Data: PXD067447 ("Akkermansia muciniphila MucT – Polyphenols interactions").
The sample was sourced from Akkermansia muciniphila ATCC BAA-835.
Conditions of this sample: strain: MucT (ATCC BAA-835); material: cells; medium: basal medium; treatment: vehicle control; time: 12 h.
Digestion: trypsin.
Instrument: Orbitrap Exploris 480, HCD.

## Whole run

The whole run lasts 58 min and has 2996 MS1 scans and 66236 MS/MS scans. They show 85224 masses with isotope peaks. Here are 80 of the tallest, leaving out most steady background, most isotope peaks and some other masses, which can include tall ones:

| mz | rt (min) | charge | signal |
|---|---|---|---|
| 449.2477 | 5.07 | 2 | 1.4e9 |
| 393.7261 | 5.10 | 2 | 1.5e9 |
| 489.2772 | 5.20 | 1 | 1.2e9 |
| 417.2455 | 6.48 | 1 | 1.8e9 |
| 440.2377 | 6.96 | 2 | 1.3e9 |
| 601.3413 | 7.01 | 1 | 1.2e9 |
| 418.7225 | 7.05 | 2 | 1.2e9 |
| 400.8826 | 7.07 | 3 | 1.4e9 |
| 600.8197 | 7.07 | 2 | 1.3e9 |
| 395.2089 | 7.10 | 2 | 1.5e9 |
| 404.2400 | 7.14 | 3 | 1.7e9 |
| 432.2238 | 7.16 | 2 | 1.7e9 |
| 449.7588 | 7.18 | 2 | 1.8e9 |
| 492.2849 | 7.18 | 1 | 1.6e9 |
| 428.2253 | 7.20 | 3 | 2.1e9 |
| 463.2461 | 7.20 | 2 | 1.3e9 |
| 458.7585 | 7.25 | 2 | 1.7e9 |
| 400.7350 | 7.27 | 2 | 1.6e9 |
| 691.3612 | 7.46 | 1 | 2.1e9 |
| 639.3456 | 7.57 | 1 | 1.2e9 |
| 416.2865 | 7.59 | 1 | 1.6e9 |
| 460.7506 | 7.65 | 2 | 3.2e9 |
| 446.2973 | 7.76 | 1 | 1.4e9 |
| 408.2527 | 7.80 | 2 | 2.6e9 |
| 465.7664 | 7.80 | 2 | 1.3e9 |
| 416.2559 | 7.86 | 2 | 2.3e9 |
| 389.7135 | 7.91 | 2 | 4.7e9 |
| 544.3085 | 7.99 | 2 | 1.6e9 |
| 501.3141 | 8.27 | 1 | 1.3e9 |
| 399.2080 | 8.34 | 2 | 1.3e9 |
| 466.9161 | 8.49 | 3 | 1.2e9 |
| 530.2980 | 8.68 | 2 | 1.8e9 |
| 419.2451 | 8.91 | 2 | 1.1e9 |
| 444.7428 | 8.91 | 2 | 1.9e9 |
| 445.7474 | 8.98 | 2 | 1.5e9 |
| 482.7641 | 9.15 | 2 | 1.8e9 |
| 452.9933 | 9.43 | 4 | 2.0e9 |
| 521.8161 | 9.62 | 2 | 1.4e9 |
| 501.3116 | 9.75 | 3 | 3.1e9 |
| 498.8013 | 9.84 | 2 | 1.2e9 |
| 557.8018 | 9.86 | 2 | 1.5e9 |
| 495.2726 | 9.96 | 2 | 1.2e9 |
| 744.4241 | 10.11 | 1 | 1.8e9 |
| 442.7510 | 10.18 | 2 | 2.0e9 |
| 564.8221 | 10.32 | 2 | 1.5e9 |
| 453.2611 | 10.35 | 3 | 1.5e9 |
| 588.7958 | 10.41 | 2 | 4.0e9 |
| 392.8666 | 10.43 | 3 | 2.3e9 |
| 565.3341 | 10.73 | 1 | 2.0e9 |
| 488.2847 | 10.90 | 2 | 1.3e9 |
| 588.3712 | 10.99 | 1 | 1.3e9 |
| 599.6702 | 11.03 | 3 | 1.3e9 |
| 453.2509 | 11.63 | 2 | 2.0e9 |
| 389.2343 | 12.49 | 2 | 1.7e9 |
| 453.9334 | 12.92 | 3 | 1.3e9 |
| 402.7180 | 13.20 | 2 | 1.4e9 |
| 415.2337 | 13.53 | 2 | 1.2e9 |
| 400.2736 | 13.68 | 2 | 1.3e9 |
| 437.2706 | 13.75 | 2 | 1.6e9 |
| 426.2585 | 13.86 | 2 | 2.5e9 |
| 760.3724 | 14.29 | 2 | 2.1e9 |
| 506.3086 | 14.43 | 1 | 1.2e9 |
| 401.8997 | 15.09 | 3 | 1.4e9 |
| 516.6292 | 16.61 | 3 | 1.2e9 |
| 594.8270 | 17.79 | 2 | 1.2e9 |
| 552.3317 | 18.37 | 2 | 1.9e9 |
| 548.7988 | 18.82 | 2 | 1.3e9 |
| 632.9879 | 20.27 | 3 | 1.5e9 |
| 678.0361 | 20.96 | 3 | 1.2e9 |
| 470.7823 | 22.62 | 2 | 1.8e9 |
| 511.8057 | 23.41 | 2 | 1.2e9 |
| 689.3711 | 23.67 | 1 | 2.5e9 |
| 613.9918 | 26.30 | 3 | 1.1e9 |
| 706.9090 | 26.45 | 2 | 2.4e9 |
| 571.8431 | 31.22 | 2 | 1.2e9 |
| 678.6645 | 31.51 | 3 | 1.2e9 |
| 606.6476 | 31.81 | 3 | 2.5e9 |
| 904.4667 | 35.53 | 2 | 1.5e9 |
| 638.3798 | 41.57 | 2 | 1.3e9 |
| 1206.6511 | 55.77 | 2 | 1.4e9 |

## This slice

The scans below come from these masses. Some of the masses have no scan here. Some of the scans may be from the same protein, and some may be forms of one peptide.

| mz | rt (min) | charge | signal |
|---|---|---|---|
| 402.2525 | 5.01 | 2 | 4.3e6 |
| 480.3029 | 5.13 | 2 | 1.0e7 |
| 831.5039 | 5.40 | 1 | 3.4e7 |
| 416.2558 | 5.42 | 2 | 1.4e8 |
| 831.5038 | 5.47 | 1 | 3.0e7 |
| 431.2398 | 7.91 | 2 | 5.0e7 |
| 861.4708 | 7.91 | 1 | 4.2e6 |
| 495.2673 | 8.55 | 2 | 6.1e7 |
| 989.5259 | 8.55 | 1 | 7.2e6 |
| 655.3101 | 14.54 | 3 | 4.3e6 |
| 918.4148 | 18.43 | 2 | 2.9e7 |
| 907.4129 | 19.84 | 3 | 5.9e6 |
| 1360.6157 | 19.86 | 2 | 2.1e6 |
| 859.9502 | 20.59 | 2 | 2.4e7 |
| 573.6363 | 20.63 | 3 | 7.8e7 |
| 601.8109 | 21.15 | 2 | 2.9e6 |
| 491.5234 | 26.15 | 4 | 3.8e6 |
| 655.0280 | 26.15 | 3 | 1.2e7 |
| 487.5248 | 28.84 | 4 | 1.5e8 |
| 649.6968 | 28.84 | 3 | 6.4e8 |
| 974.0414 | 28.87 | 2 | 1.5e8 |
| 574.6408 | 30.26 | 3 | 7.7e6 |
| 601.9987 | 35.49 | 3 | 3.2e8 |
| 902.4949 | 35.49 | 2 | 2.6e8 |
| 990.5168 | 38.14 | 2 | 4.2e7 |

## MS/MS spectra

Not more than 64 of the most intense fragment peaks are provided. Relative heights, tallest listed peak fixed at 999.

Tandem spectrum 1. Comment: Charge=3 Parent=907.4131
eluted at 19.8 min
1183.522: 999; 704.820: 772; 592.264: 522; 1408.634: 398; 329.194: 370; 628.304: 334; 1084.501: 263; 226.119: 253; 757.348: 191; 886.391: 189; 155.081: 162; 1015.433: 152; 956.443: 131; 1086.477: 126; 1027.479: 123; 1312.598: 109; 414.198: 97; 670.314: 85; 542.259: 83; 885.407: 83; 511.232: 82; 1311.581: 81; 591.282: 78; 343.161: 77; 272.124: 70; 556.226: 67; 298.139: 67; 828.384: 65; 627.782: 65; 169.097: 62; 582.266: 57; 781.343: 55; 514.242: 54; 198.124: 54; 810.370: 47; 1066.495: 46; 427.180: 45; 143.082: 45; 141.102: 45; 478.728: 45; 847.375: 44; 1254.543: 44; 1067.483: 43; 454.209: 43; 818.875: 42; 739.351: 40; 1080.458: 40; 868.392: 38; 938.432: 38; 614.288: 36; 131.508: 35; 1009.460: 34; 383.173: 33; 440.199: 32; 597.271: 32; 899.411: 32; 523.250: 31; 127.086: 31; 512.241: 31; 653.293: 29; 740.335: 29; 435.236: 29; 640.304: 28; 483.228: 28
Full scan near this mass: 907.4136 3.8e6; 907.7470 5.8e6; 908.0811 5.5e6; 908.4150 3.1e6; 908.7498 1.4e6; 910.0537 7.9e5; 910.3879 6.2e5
Leading candidate: AAEAAQQSAGAAGPMPGAPAEEEPSDGPR - 0.99
Protein: Chaperone protein DnaK (dnaK, B2UKV6)
Ions assigned:
127.086,int GP-CO
141.102,int AP-CO
143.082,b2
155.081,int GP
169.097,int AP
226.119,int AGP
272.124,b3
298.139,int PAE
329.194,y3
343.161,b4
383.173,int GPMP
414.198,b5
427.180,int PAEE
454.209,int PMPGA
523.250,int PGAPAE
542.259,b6
556.226,int PAEEE
592.264,y11 2+
627.782,y12 2+
628.304,y6
653.293,b7-NH3
670.314,b7
704.820,y14 2+
757.348,b8
810.370,b9-H2O
818.875,y16 2+
828.384,b9
847.375,y17 2+
885.407,b10
886.391,y8
938.432,b11-H2O
956.443,b11
1009.460,b12-H2O
1015.433,y9
1027.479,b12
1066.495,b13-H2O
1067.483,b13-NH3
1084.501,b13
1086.477,y10
1183.522,y11
1311.581,y13
1312.598,b15
1408.634,y14

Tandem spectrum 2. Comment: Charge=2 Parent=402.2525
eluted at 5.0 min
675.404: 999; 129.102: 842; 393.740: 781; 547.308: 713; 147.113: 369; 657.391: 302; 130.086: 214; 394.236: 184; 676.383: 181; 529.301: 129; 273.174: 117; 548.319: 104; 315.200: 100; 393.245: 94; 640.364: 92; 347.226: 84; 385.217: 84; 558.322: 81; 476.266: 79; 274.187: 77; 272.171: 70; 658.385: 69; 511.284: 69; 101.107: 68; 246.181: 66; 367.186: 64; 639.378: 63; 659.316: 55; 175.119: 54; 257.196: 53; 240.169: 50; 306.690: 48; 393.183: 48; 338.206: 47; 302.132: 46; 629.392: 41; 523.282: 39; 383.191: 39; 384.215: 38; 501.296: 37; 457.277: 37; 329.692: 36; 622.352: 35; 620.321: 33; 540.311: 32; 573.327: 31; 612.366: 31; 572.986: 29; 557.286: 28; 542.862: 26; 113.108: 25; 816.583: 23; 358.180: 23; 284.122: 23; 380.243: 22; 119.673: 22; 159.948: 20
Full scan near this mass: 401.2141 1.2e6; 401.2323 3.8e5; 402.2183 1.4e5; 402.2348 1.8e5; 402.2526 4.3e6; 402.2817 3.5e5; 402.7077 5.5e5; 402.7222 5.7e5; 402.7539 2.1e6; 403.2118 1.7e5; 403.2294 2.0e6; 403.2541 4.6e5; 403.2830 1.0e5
Leading candidate: KKAETVK - 0.99
Protein: Small ribosomal subunit protein uS14 (rpsN, B2UP25)
Ions assigned:
101.107,a1
129.102,y1-H2O
130.086,y1-NH3
147.113,y1
240.169,b2-NH3
246.181,y2
257.196,b2
284.122,int AET-H2O
302.132,int AET
329.692,y6-NH3 2+
338.206,y6 2+
347.226,y3
393.245,parent-H2O 2+
393.740,parent-NH3 2+
457.277,b4
476.266,y4
529.301,y5-H2O
540.311,b5-H2O
547.308,y5
558.322,b5
639.378,b6-H2O
640.364,b6-NH3
657.391,b6
658.385,y6-NH3
675.404,y6

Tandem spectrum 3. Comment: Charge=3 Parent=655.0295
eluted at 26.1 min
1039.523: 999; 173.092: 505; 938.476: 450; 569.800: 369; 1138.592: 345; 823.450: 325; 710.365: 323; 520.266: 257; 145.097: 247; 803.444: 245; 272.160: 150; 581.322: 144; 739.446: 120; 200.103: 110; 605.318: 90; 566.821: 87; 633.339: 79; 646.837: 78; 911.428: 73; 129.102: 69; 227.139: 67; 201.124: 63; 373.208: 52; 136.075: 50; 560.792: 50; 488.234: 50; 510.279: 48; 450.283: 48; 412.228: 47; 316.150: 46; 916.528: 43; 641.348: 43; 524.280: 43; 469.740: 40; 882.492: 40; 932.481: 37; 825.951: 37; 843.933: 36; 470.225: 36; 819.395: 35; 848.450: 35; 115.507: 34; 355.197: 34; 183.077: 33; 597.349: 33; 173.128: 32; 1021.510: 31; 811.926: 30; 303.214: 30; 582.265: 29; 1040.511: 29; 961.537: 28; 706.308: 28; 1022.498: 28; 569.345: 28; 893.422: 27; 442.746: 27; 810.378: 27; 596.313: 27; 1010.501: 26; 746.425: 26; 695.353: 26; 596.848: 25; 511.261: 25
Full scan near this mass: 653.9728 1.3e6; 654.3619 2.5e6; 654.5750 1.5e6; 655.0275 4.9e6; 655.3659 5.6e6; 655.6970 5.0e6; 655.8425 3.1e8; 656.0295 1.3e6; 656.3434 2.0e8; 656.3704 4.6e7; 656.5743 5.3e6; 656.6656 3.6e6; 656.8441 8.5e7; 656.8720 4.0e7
Leading candidate: AQLKAEKDYIGLTM(+15.99)LPR - 0.90
Protein: Small ribosomal subunit protein uS14 (rpsN, B2UP25)
Ions assigned:
136.075,imm Y
183.077,b2-NH3
200.103,b2
442.746,b8 2+
524.280,b9 2+
569.345,y5-CH4SO
633.339,y5
739.446,y7-CH4SO
746.425,y6
803.444,y7
825.951,y14 2+
882.492,y15 2+
916.528,y8

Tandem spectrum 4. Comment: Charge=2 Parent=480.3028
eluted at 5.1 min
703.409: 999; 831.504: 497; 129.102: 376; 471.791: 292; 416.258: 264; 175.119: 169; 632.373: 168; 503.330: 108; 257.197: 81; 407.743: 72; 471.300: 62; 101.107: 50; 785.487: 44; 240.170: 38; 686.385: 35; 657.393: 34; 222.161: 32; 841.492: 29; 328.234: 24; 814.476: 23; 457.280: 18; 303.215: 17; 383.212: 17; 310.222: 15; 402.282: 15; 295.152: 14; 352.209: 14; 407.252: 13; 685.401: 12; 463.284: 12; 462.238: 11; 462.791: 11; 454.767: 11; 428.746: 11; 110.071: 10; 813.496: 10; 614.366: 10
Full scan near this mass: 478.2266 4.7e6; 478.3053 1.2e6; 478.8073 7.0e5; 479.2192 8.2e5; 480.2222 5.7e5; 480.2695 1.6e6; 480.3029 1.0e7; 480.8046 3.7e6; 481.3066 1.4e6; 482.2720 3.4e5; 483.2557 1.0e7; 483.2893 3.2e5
Relative to scan 2, the neutral mass is about 156.10 Da heavier. Shared peaks include that scan's b2, b4 and b6. Moved by the same mass: scan 2's y1 to 303.215 (y2 here), y2 to 402.282 (y3 here), y3 to 503.330 (y4 here), y4 to 632.373 (y5 here), y5 to 703.409 (y6 here).
Leading candidate: KKAETVKR - 0.99
Protein: Small ribosomal subunit protein uS14 (rpsN, B2UP25)
Ions assigned:
101.107,a1
175.119,y1
240.170,b2-NH3
257.197,b2
303.215,y2
310.222,b3-H2O
328.234,b3
352.209,y6 2+
402.282,y3
407.252,y7-H2O 2+
407.743,y7-NH3 2+
416.258,y7 2+
457.280,b4
471.300,parent-H2O 2+
471.791,parent-NH3 2+
503.330,y4
614.366,y5-H2O
632.373,y5
657.393,b6
685.401,y6-H2O
686.385,y6-NH3
703.409,y6
785.487,b7
813.496,y7-H2O
814.476,y7-NH3
831.504,y7

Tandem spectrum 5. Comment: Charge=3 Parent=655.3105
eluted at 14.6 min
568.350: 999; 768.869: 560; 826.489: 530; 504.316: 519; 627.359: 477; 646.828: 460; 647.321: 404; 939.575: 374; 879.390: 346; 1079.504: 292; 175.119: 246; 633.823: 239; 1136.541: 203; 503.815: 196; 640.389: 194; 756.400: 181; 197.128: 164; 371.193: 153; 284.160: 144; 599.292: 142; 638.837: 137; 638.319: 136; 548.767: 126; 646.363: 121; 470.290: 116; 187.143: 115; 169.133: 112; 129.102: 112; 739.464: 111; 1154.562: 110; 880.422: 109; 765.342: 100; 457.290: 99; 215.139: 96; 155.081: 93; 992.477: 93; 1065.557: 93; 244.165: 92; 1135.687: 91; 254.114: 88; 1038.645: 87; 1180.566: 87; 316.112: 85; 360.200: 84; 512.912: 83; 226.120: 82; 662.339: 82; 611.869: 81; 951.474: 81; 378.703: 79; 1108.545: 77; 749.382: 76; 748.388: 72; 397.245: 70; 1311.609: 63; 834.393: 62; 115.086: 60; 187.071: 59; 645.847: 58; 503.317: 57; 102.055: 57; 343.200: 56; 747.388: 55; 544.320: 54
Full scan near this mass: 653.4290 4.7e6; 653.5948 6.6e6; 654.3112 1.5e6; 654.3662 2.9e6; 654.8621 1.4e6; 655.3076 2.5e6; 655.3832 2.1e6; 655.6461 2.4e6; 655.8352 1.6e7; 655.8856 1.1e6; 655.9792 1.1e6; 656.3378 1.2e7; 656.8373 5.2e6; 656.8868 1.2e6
Leading candidate: AAGPMPGAPAEEEPSDGPRK - 0.80 or another sequence or form - 0.20
Protein: Chaperone protein DnaK (dnaK, B2UKV6), if the peptide is right
Ions assigned:
102.055,imm E
115.086,a2
129.102,y1-H2O
378.703,y7 2+
457.290,y4
756.400,y7
768.869,y15 2+
834.393,y16 2+
1079.504,b12
1311.609,y12

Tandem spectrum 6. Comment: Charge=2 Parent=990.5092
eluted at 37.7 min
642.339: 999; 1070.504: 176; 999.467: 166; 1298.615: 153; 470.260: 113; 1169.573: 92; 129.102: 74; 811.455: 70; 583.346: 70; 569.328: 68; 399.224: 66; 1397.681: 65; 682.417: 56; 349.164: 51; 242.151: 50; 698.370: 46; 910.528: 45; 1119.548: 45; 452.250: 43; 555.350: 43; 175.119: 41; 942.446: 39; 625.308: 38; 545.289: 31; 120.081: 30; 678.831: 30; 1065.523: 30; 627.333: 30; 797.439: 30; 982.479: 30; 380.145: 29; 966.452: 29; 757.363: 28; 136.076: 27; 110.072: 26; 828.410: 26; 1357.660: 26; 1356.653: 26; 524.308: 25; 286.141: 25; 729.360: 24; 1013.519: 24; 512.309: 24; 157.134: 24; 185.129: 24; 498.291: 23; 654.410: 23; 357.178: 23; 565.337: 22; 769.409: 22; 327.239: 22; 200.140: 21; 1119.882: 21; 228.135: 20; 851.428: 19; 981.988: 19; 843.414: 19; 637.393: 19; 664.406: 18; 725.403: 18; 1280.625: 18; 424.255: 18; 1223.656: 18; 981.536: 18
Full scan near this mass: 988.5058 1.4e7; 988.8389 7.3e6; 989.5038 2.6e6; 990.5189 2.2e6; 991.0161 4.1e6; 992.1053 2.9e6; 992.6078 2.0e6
Leading candidate: QIIDAARSSAARSIDFCR - 0.60 or another sequence or form - 0.40
Protein: YhcG N-terminal domain-containing protein (CXU09_10755, A0AAP8NJS8), if the peptide is right
Ions assigned:
120.081,imm F
175.119,y1
242.151,b2
327.239,a3
452.250,b4-H2O
470.260,b4
769.409,b15-H2O 2+
981.988,parent-NH3 2+
1013.519,b10
1223.656,b12-NH3

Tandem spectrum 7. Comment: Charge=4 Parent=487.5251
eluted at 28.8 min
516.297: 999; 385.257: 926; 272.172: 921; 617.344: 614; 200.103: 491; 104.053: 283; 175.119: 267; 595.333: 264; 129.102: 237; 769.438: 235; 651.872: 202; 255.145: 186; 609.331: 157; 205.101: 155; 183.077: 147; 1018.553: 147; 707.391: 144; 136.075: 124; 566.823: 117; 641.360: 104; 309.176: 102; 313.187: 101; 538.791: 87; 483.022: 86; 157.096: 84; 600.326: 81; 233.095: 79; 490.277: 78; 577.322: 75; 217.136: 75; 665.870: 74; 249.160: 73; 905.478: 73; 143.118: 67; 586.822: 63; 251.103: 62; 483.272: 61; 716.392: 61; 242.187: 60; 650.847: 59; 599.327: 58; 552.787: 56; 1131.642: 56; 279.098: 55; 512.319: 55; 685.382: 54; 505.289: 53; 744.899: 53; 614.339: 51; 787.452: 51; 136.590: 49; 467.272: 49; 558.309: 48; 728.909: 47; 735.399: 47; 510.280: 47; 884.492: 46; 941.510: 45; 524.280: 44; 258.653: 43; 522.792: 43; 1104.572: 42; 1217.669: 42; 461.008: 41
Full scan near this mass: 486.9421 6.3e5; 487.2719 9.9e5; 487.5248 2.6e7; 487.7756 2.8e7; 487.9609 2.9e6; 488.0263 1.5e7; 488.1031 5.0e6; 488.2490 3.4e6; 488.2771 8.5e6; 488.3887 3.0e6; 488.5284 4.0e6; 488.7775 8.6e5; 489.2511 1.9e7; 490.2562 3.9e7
Compared with scan 3, this peptide measures about 16.00 Da lighter. Recurring here: scan 3's b2 and b9 2+. Moved by the same mass: scan 3's y5 to 617.344, y7 to 787.452.
Leading candidate: AQLKAEKDYIGLTMLPR - 0.99
Protein: Small ribosomal subunit protein uS14 (rpsN, B2UP25)
Ions assigned:
104.053,imm M
136.075,imm Y
136.590,y2 2+
175.119,y1
183.077,b2-NH3
200.103,b2
205.101,int TM-CO
233.095,int TM
242.187,int LK
251.103,int DY-CO
255.145,y2-NH3
258.653,y4 2+
272.172,y2
279.098,int DY
309.176,y5 2+
313.187,b3
385.257,y3
483.022,parent-H2O 4+
483.272,parent-NH3 4+
512.319,b5
516.297,y4
524.280,b9 2+
599.327,y5-H2O
600.326,y5-NH3
609.331,b11 2+
617.344,y5
641.360,b6
665.870,b12 2+
707.391,b13-H2O 2+
716.392,b13 2+
744.899,y13-H2O 2+
769.438,y7-H2O
787.452,y7
884.492,b8

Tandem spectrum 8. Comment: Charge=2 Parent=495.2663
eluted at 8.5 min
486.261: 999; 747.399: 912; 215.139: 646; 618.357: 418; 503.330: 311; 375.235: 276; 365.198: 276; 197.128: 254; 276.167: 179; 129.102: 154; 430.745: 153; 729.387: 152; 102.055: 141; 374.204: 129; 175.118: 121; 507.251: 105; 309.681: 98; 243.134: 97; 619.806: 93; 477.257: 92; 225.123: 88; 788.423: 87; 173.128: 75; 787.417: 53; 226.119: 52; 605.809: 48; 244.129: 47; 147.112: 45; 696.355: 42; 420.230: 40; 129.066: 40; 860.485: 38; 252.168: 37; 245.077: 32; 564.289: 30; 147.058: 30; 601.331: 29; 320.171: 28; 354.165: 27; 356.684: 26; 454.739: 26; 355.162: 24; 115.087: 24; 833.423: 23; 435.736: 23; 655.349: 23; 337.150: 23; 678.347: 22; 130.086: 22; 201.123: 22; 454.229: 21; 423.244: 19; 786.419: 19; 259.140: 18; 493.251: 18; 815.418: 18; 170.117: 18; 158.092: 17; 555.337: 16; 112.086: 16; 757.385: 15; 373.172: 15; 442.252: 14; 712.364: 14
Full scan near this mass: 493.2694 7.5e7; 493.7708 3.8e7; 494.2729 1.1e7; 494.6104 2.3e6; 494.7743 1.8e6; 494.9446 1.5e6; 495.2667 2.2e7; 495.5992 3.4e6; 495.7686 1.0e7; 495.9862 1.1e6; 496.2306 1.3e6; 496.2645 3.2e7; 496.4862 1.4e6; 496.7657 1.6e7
Leading candidate: EIEDKVTR - 0.99
Protein: Chaperone protein DnaK (dnaK, B2UKV6)
Ions assigned:
102.055,a1
112.086,imm R-NH3
158.092,y1-NH3
173.128,int VT-CO
175.118,y1
201.123,int VT
215.139,a2
225.123,b2-H2O
243.134,b2
244.129,int DK
245.077,int ED
252.168,y4 2+
259.140,y2-NH3
276.167,y2
309.681,y5 2+
354.165,b3-H2O
355.162,int EDK-H2O
365.198,y6-H2O 2+
373.172,int EDK
374.204,y6 2+
375.235,y3
430.745,y7 2+
486.261,parent-H2O 2+
503.330,y4
601.331,y5-NH3
618.357,y5
696.355,b6-H2O
729.387,y6-H2O
747.399,y6
787.417,a7
815.418,b7
860.485,y7

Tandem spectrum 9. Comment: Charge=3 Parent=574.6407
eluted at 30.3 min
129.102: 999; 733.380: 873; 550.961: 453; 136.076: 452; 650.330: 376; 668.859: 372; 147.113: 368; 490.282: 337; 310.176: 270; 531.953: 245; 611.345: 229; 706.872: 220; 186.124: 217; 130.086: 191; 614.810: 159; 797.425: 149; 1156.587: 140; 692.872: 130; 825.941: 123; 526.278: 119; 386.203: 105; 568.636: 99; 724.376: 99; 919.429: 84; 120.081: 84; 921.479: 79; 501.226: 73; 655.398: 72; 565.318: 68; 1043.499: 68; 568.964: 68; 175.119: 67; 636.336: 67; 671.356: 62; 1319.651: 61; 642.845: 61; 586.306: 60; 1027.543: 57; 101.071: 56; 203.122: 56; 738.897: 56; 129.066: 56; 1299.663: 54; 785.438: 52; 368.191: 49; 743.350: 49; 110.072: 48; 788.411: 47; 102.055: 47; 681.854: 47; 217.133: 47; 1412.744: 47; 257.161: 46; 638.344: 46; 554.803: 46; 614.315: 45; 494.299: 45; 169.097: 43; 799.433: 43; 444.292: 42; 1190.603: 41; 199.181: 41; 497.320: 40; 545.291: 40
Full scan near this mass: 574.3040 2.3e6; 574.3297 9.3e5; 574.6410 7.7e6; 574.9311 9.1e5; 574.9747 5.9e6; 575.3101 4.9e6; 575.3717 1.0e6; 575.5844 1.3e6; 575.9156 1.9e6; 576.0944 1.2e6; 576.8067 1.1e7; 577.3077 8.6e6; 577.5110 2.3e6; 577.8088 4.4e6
Leading candidate: AGKEDLESRLEALYK - 0.99
Protein: Chaperone protein DnaK (dnaK, B2UKV6)
Ions assigned:
101.071,a2
102.055,imm E
120.081,b3-H2O 2+
129.066,b2
129.102,y1-H2O
130.086,y1-NH3
136.076,imm Y
147.113,y1
186.124,int GK
257.161,b3
310.176,y2
368.191,b4-H2O
386.203,b4
490.282,y8 2+
494.299,y4
501.226,b5
531.953,y13 3+
550.961,y14 3+
554.803,y9 2+
568.636,parent-H2O 3+
568.964,parent-NH3 3+
611.345,y10 2+
614.315,b6
614.810,b11 2+
650.330,b12 2+
668.859,y11 2+
706.872,b13 2+
724.376,y12-H2O 2+
733.380,y12 2+
743.350,b7
788.411,b14 2+
797.425,y13 2+
825.941,y14 2+
1299.663,b12
1412.744,b13

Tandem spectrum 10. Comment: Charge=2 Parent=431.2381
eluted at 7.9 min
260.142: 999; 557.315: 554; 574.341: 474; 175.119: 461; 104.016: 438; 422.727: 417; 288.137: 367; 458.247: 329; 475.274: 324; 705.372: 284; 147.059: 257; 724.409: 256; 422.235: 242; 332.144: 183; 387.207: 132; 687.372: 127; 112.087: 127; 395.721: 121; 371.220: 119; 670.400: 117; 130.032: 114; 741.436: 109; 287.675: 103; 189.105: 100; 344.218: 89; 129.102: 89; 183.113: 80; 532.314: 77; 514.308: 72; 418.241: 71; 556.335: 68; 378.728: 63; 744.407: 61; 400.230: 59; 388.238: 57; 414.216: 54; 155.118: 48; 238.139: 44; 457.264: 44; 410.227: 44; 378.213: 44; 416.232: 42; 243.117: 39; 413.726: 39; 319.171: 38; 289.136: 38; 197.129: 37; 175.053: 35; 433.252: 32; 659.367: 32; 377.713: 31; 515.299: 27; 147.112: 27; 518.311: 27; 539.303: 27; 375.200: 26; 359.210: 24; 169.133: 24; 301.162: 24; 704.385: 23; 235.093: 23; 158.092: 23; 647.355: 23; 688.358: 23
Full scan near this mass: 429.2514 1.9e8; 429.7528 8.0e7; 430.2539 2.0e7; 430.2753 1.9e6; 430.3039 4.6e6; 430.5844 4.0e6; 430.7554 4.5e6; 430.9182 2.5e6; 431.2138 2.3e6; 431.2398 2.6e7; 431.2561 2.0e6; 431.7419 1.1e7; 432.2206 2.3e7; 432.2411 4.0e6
Leading candidate: C(+71.04)LVSGRR - 0.90
Protein: Small ribosomal subunit protein uS14 (rpsN, B2UP25)
Ions assigned:
112.087,imm R-NH3
147.059,a1
158.092,y1-NH3
175.119,y1
238.139,y4 2+
260.142,a2
287.675,y5 2+
288.137,b2
301.162,int SGR
344.218,y6 2+
359.210,a3
371.220,y3-NH3
387.207,b3
388.238,y3
400.230,int VSGR
422.235,parent-H2O 2+
422.727,parent-NH3 2+
457.264,y4-H2O
458.247,y4-NH3
475.274,y4
556.335,y5-H2O
557.315,y5-NH3
574.341,y5
670.400,y6-NH3

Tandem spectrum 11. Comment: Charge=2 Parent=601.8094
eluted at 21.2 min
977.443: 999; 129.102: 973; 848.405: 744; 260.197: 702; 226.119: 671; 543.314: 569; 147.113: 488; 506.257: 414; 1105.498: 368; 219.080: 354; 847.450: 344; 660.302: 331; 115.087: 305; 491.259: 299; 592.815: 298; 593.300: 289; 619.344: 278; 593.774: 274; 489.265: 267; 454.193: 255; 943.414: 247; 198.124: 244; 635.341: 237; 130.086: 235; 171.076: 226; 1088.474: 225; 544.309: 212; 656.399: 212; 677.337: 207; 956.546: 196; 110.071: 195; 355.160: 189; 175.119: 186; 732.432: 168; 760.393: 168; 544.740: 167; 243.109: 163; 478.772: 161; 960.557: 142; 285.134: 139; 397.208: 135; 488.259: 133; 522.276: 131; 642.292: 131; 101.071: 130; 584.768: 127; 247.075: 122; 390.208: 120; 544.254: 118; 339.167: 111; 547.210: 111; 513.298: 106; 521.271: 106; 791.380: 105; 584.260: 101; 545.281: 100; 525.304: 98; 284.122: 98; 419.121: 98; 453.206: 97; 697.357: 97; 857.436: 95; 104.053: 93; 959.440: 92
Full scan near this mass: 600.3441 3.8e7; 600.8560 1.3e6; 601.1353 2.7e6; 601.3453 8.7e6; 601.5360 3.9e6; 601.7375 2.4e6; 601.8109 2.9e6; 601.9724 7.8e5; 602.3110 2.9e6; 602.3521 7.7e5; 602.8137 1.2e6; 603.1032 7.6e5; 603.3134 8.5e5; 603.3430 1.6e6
Leading candidate: DMGDKLPADLK - 0.50 or DMGDKIPADLK - 0.50
Protein: Chaperone protein DnaK (dnaK, B2UKV6)
Ions assigned (first sequence):
104.053,imm M
129.102,y1-H2O
130.086,y1-NH3
147.113,y1
219.080,a2
247.075,b2
260.197,y2
284.122,int PAD
397.208,int LPAD
419.121,b4
478.772,y9 2+
525.304,y5-H2O
543.314,y5
547.210,b5
593.300,parent-NH3 2+
642.292,b6-H2O
656.399,y6
660.302,b6
943.414,b9
956.546,y9

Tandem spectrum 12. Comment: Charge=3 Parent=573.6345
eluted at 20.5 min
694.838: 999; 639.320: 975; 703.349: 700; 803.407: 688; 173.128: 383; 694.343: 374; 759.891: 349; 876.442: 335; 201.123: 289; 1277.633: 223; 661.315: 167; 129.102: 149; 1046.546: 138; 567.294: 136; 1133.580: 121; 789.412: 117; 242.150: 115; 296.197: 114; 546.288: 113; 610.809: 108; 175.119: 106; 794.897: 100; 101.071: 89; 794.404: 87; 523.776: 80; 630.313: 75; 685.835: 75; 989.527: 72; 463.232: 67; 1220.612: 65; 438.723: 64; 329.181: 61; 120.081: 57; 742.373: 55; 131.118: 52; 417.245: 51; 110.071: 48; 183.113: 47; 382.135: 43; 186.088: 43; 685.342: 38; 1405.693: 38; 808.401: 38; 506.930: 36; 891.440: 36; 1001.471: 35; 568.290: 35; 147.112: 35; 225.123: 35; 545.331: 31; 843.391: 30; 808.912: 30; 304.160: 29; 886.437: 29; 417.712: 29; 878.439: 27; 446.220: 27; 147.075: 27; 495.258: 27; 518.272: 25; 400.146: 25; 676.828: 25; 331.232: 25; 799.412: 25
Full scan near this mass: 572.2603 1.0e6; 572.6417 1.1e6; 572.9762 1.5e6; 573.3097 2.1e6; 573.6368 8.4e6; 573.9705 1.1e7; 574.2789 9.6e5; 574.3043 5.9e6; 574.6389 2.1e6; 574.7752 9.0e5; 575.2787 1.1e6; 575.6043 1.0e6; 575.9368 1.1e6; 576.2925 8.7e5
Leading candidate: ISIQGSSGLSKDEIER - 0.99
Protein: Chaperone protein DnaK (dnaK, B2UKV6)
Ions assigned:
101.071,imm Q
173.128,a2
175.119,y1
183.113,b2-H2O
186.088,int QG
201.123,b2
242.150,int IQ
296.197,b3-H2O
304.160,y2
329.181,int SIQ
417.245,y3
438.723,y7 2+
506.930,y14 3+
523.776,y9 2+
546.288,y4
567.294,y10 2+
610.809,y11 2+
630.313,y12-H2O 2+
639.320,y12 2+
661.315,y5
694.343,y13-H2O 2+
694.838,y13-NH3 2+
703.349,y13 2+
759.891,y14 2+
789.412,y6
794.404,y15-H2O 2+
794.897,y15-NH3 2+
803.407,y15 2+
876.442,y7
989.527,y8
1046.546,y9
1133.580,y10
1220.612,y11
1277.633,y12
1405.693,y13

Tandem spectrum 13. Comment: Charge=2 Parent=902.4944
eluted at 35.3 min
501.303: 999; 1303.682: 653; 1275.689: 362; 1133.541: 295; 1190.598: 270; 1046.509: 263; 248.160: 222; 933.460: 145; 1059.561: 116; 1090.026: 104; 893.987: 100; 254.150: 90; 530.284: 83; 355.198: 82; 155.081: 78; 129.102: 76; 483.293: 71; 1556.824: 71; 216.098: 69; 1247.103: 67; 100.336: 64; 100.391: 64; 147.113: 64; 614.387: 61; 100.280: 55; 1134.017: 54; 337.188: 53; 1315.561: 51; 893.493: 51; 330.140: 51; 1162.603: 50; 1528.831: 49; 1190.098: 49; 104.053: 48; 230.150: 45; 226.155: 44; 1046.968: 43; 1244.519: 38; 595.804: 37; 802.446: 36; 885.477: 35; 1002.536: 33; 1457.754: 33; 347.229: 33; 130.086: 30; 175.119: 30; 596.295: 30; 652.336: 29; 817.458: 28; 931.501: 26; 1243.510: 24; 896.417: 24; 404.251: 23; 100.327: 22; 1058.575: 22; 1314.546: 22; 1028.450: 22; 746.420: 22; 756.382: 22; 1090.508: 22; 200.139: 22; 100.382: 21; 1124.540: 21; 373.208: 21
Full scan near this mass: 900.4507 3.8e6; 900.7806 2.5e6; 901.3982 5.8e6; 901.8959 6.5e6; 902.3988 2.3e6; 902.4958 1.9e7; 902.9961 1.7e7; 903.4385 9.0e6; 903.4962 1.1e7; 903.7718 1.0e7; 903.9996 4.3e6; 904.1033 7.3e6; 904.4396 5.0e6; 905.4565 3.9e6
Leading candidate: ISFRELANAGMIPGVTK - 0.99
Protein: Small ribosomal subunit protein uS14 (rpsN, B2UP25)
Ions assigned:
104.053,imm M
129.102,y1-H2O
130.086,y1-NH3
147.113,y1
155.081,int PG
230.150,y2-H2O
248.160,y2
254.150,int PGV
347.229,y3
355.198,int PGVT
404.251,y4
483.293,y5-H2O
501.303,y5
530.284,b10 2+
595.804,b11 2+
614.387,y6
746.420,b6
802.446,y8
817.458,b7
893.493,parent-H2O 2+
893.987,parent-NH3 2+
931.501,b8
1002.536,b9
1058.575,y11
1059.561,b10
1162.603,a11
1190.598,b11
1275.689,a12
1303.682,b12
1457.754,b14
1528.831,a15
1556.824,b15

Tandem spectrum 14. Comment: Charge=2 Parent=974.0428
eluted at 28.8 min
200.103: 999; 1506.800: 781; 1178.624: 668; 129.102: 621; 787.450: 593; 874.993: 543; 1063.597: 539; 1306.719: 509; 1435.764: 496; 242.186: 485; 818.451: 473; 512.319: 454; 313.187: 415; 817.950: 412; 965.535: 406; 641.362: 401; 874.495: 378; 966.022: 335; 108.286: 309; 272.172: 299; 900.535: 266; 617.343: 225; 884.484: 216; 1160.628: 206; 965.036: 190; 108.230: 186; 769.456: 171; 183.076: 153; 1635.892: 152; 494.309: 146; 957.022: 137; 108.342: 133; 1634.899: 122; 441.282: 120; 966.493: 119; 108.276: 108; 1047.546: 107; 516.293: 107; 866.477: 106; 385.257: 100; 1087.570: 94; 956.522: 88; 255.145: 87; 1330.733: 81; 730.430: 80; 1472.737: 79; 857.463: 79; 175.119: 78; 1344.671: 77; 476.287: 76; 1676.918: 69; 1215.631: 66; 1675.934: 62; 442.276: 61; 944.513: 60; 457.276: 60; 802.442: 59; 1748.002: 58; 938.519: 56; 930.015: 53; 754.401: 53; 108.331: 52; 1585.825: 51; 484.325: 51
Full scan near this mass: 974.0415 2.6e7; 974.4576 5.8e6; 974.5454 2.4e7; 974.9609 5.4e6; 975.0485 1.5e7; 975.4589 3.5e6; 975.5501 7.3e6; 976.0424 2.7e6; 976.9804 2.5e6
The same neutral mass as scan 7, at another charge and at about the same time. Shared peaks include that scan's b6, b8, y1, y2, y3, y4, y5 and y7.
Leading candidate: AQLKAEKDYIGLTMLPR - 0.99
Protein: Small ribosomal subunit protein uS14 (rpsN, B2UP25)
Ions assigned:
175.119,y1
183.076,b2-NH3
200.103,b2
242.186,int LK
255.145,y2-NH3
272.172,y2
313.187,b3
385.257,y3
441.282,b4
457.276,int KAEK
484.325,a5
494.309,b5-H2O
512.319,b5
516.293,y4
617.343,y5
641.362,b6
730.430,y6
769.456,b7
787.450,y7
817.950,y14 2+
818.451,y14 2+ 13C
866.477,b8-H2O
874.495,y15 2+
874.993,y15 2+ 13C
884.484,b8
900.535,y8
930.015,y16-NH3 2+
938.519,y16 2+
965.036,parent-H2O 2+
965.535,parent-NH3 2+
1047.546,b9
1063.597,y9
1160.628,b10
1178.624,y10
1306.719,y11
1330.733,b12
1435.764,y12
1506.800,y13
1634.899,y14
1635.892,y14 13C

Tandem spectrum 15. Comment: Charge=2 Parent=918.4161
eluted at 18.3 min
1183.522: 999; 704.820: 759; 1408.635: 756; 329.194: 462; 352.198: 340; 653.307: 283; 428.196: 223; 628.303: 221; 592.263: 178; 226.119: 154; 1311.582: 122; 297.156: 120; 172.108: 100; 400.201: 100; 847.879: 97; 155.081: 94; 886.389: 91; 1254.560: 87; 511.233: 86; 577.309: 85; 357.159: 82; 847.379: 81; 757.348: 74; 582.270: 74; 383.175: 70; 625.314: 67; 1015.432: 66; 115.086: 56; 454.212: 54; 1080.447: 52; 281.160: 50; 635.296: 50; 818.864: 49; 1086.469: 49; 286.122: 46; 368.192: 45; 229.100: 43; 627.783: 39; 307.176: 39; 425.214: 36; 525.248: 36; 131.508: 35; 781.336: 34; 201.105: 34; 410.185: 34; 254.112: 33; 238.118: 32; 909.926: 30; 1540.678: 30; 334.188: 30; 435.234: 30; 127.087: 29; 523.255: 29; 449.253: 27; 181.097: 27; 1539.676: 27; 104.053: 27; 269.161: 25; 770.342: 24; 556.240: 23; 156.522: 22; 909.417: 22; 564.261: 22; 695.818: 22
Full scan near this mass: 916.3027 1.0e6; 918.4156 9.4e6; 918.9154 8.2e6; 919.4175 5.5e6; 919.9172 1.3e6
Against scan 1, the neutral mass is about 884.40 Da lighter. Recurring here: that scan's y11, y11 2+, y12 2+, y13, y14, y14 2+, y16 2+ and y17 2+. Moved by the same mass: that scan's b15 to 428.196 (b5 here).
Leading candidate: AAGPMPGAPAEEEPSDGPR - 0.99
Protein: Chaperone protein DnaK (dnaK, B2UKV6)
Ions assigned:
104.053,imm M
115.086,a2
127.087,int GP-CO
155.081,int GP
172.108,a3
201.105,int PM-CO
226.119,int AGP
229.100,int PM
269.161,a4
286.122,int GPM
297.156,b4
329.194,y3
357.159,int AGPM
383.175,int GPMP
400.201,a5
410.185,b5-H2O
428.196,b5
454.212,int PMPGA
525.248,b6
564.261,b7-H2O
582.270,b7
592.263,y11 2+
625.314,a8
627.783,y12 2+
628.303,y6
635.296,b8-H2O
653.307,b8
695.818,y14-H2O 2+
704.820,y14 2+
757.348,y7
770.342,y15 2+
818.864,y16 2+
847.379,y17 2+
847.879,y17 2+ 13C
886.389,y8
909.417,parent-H2O 2+
909.926,parent-H2O 2+ 13C
1015.432,y9
1086.469,y10
1183.522,y11
1254.560,y12
1311.582,y13
1408.635,y14
1539.676,y15
1540.678,y15 13C

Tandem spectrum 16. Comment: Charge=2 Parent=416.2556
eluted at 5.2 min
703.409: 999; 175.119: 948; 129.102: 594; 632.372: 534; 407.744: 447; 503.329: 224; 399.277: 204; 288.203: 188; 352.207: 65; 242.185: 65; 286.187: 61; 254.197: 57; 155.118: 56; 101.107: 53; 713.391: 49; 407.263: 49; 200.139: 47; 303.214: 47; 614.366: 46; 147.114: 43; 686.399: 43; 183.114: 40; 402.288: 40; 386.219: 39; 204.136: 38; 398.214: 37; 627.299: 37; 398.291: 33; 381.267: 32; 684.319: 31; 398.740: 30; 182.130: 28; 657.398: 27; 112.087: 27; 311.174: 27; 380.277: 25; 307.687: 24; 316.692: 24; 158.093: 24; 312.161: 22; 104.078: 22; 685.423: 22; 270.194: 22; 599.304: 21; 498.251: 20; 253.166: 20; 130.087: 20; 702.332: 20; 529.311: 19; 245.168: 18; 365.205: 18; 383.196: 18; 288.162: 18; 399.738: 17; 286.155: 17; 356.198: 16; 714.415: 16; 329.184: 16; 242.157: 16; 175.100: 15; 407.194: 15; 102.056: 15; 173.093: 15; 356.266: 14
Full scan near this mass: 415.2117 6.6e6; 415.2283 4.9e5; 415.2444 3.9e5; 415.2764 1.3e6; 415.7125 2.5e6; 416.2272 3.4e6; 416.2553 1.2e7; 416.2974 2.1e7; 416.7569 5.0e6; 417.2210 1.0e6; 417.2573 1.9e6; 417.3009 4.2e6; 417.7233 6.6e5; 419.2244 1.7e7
Relative to scan 4, the neutral mass is about 128.09 Da lighter. Recurring here: scan 4's y1, y2, y3, y4, y5, y6 and y6 2+. Moved by the same mass: scan 4's b3 to 200.139 (b2 here), b4 to 329.184 (b3 here), b7 to 657.398 (b6 here).
Leading candidate: KAETVKR - 0.99
Protein: Small ribosomal subunit protein uS14 (rpsN, B2UP25)
Ions assigned:
101.107,a1
102.056,imm E
112.087,imm R-NH3
158.093,y1-NH3
175.119,y1
182.130,b2-H2O
183.114,b2-NH3
200.139,b2
286.187,y2-NH3
303.214,y2
307.687,y5-H2O 2+
311.174,b3-H2O
312.161,b3-NH3
316.692,y5 2+
329.184,b3
352.207,y6 2+
402.288,y3
407.744,parent-NH3 2+
503.329,y4
614.366,y5-H2O
632.372,y5
657.398,b6
703.409,y6

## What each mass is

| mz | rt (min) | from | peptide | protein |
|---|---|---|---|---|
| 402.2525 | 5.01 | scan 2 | KKAETVK | rpsN |
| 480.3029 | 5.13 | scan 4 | KKAETVKR | rpsN |
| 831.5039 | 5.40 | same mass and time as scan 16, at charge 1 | KAETVKR | rpsN |
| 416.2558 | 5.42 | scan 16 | KAETVKR | rpsN |
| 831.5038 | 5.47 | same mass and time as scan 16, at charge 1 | KAETVKR | rpsN |
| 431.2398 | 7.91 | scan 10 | C(+71.04)LVSGRR | rpsN |
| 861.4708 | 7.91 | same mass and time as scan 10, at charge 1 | C(+71.04)LVSGRR | rpsN |
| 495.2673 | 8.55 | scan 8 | EIEDKVTR | dnaK |
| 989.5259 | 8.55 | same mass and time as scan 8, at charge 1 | EIEDKVTR | dnaK |
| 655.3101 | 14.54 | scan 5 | AAGPMPGAPAEEEPSDGPRK (uncertain) | dnaK, if the peptide is right |
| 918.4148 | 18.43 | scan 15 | AAGPMPGAPAEEEPSDGPR | dnaK |
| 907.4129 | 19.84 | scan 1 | AAEAAQQSAGAAGPMPGAPAEEEPSDGPR | dnaK |
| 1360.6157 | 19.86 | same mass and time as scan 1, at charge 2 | AAEAAQQSAGAAGPMPGAPAEEEPSDGPR | dnaK |
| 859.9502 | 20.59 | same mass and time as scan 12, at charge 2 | ISIQGSSGLSKDEIER | dnaK |
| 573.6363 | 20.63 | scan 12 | ISIQGSSGLSKDEIER | dnaK |
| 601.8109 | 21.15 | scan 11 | DMGDKLPADLK (I or L uncertain) | dnaK |
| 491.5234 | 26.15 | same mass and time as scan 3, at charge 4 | AQLKAEKDYIGLTM(+15.99)LPR | rpsN |
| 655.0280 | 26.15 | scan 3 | AQLKAEKDYIGLTM(+15.99)LPR | rpsN |
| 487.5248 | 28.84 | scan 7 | AQLKAEKDYIGLTMLPR | rpsN |
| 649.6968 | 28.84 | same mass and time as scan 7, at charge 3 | AQLKAEKDYIGLTMLPR | rpsN |
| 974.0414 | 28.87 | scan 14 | AQLKAEKDYIGLTMLPR | rpsN |
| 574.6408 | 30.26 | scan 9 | AGKEDLESRLEALYK | dnaK |
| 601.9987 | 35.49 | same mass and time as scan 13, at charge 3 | ISFRELANAGMIPGVTK | rpsN |
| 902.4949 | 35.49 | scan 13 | ISFRELANAGMIPGVTK | rpsN |
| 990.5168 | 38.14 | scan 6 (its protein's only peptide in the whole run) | QIIDAARSSAARSIDFCR (uncertain) | YhcG N-terminal domain-containing protein (A0AAP8NJS8), if the peptide is right (rests on one peptide) |

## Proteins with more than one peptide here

- Scans 1, 8, 9, 11, 12 and 15: 6 peptides of Chaperone protein DnaK (dnaK, B2UKV6). These scans cover residues 496-511, 549-559, 561-568 and 583-626 of its 642 residues. Scan 5 may belong here too.
- Scans 2, 3, 4, 7, 10, 13, 14 and 16: 6 peptides of Small ribosomal subunit protein uS14 (rpsN, B2UP25). These scans cover residues 12-19, 25-41, 52-58 and 70-86 of its 89 residues.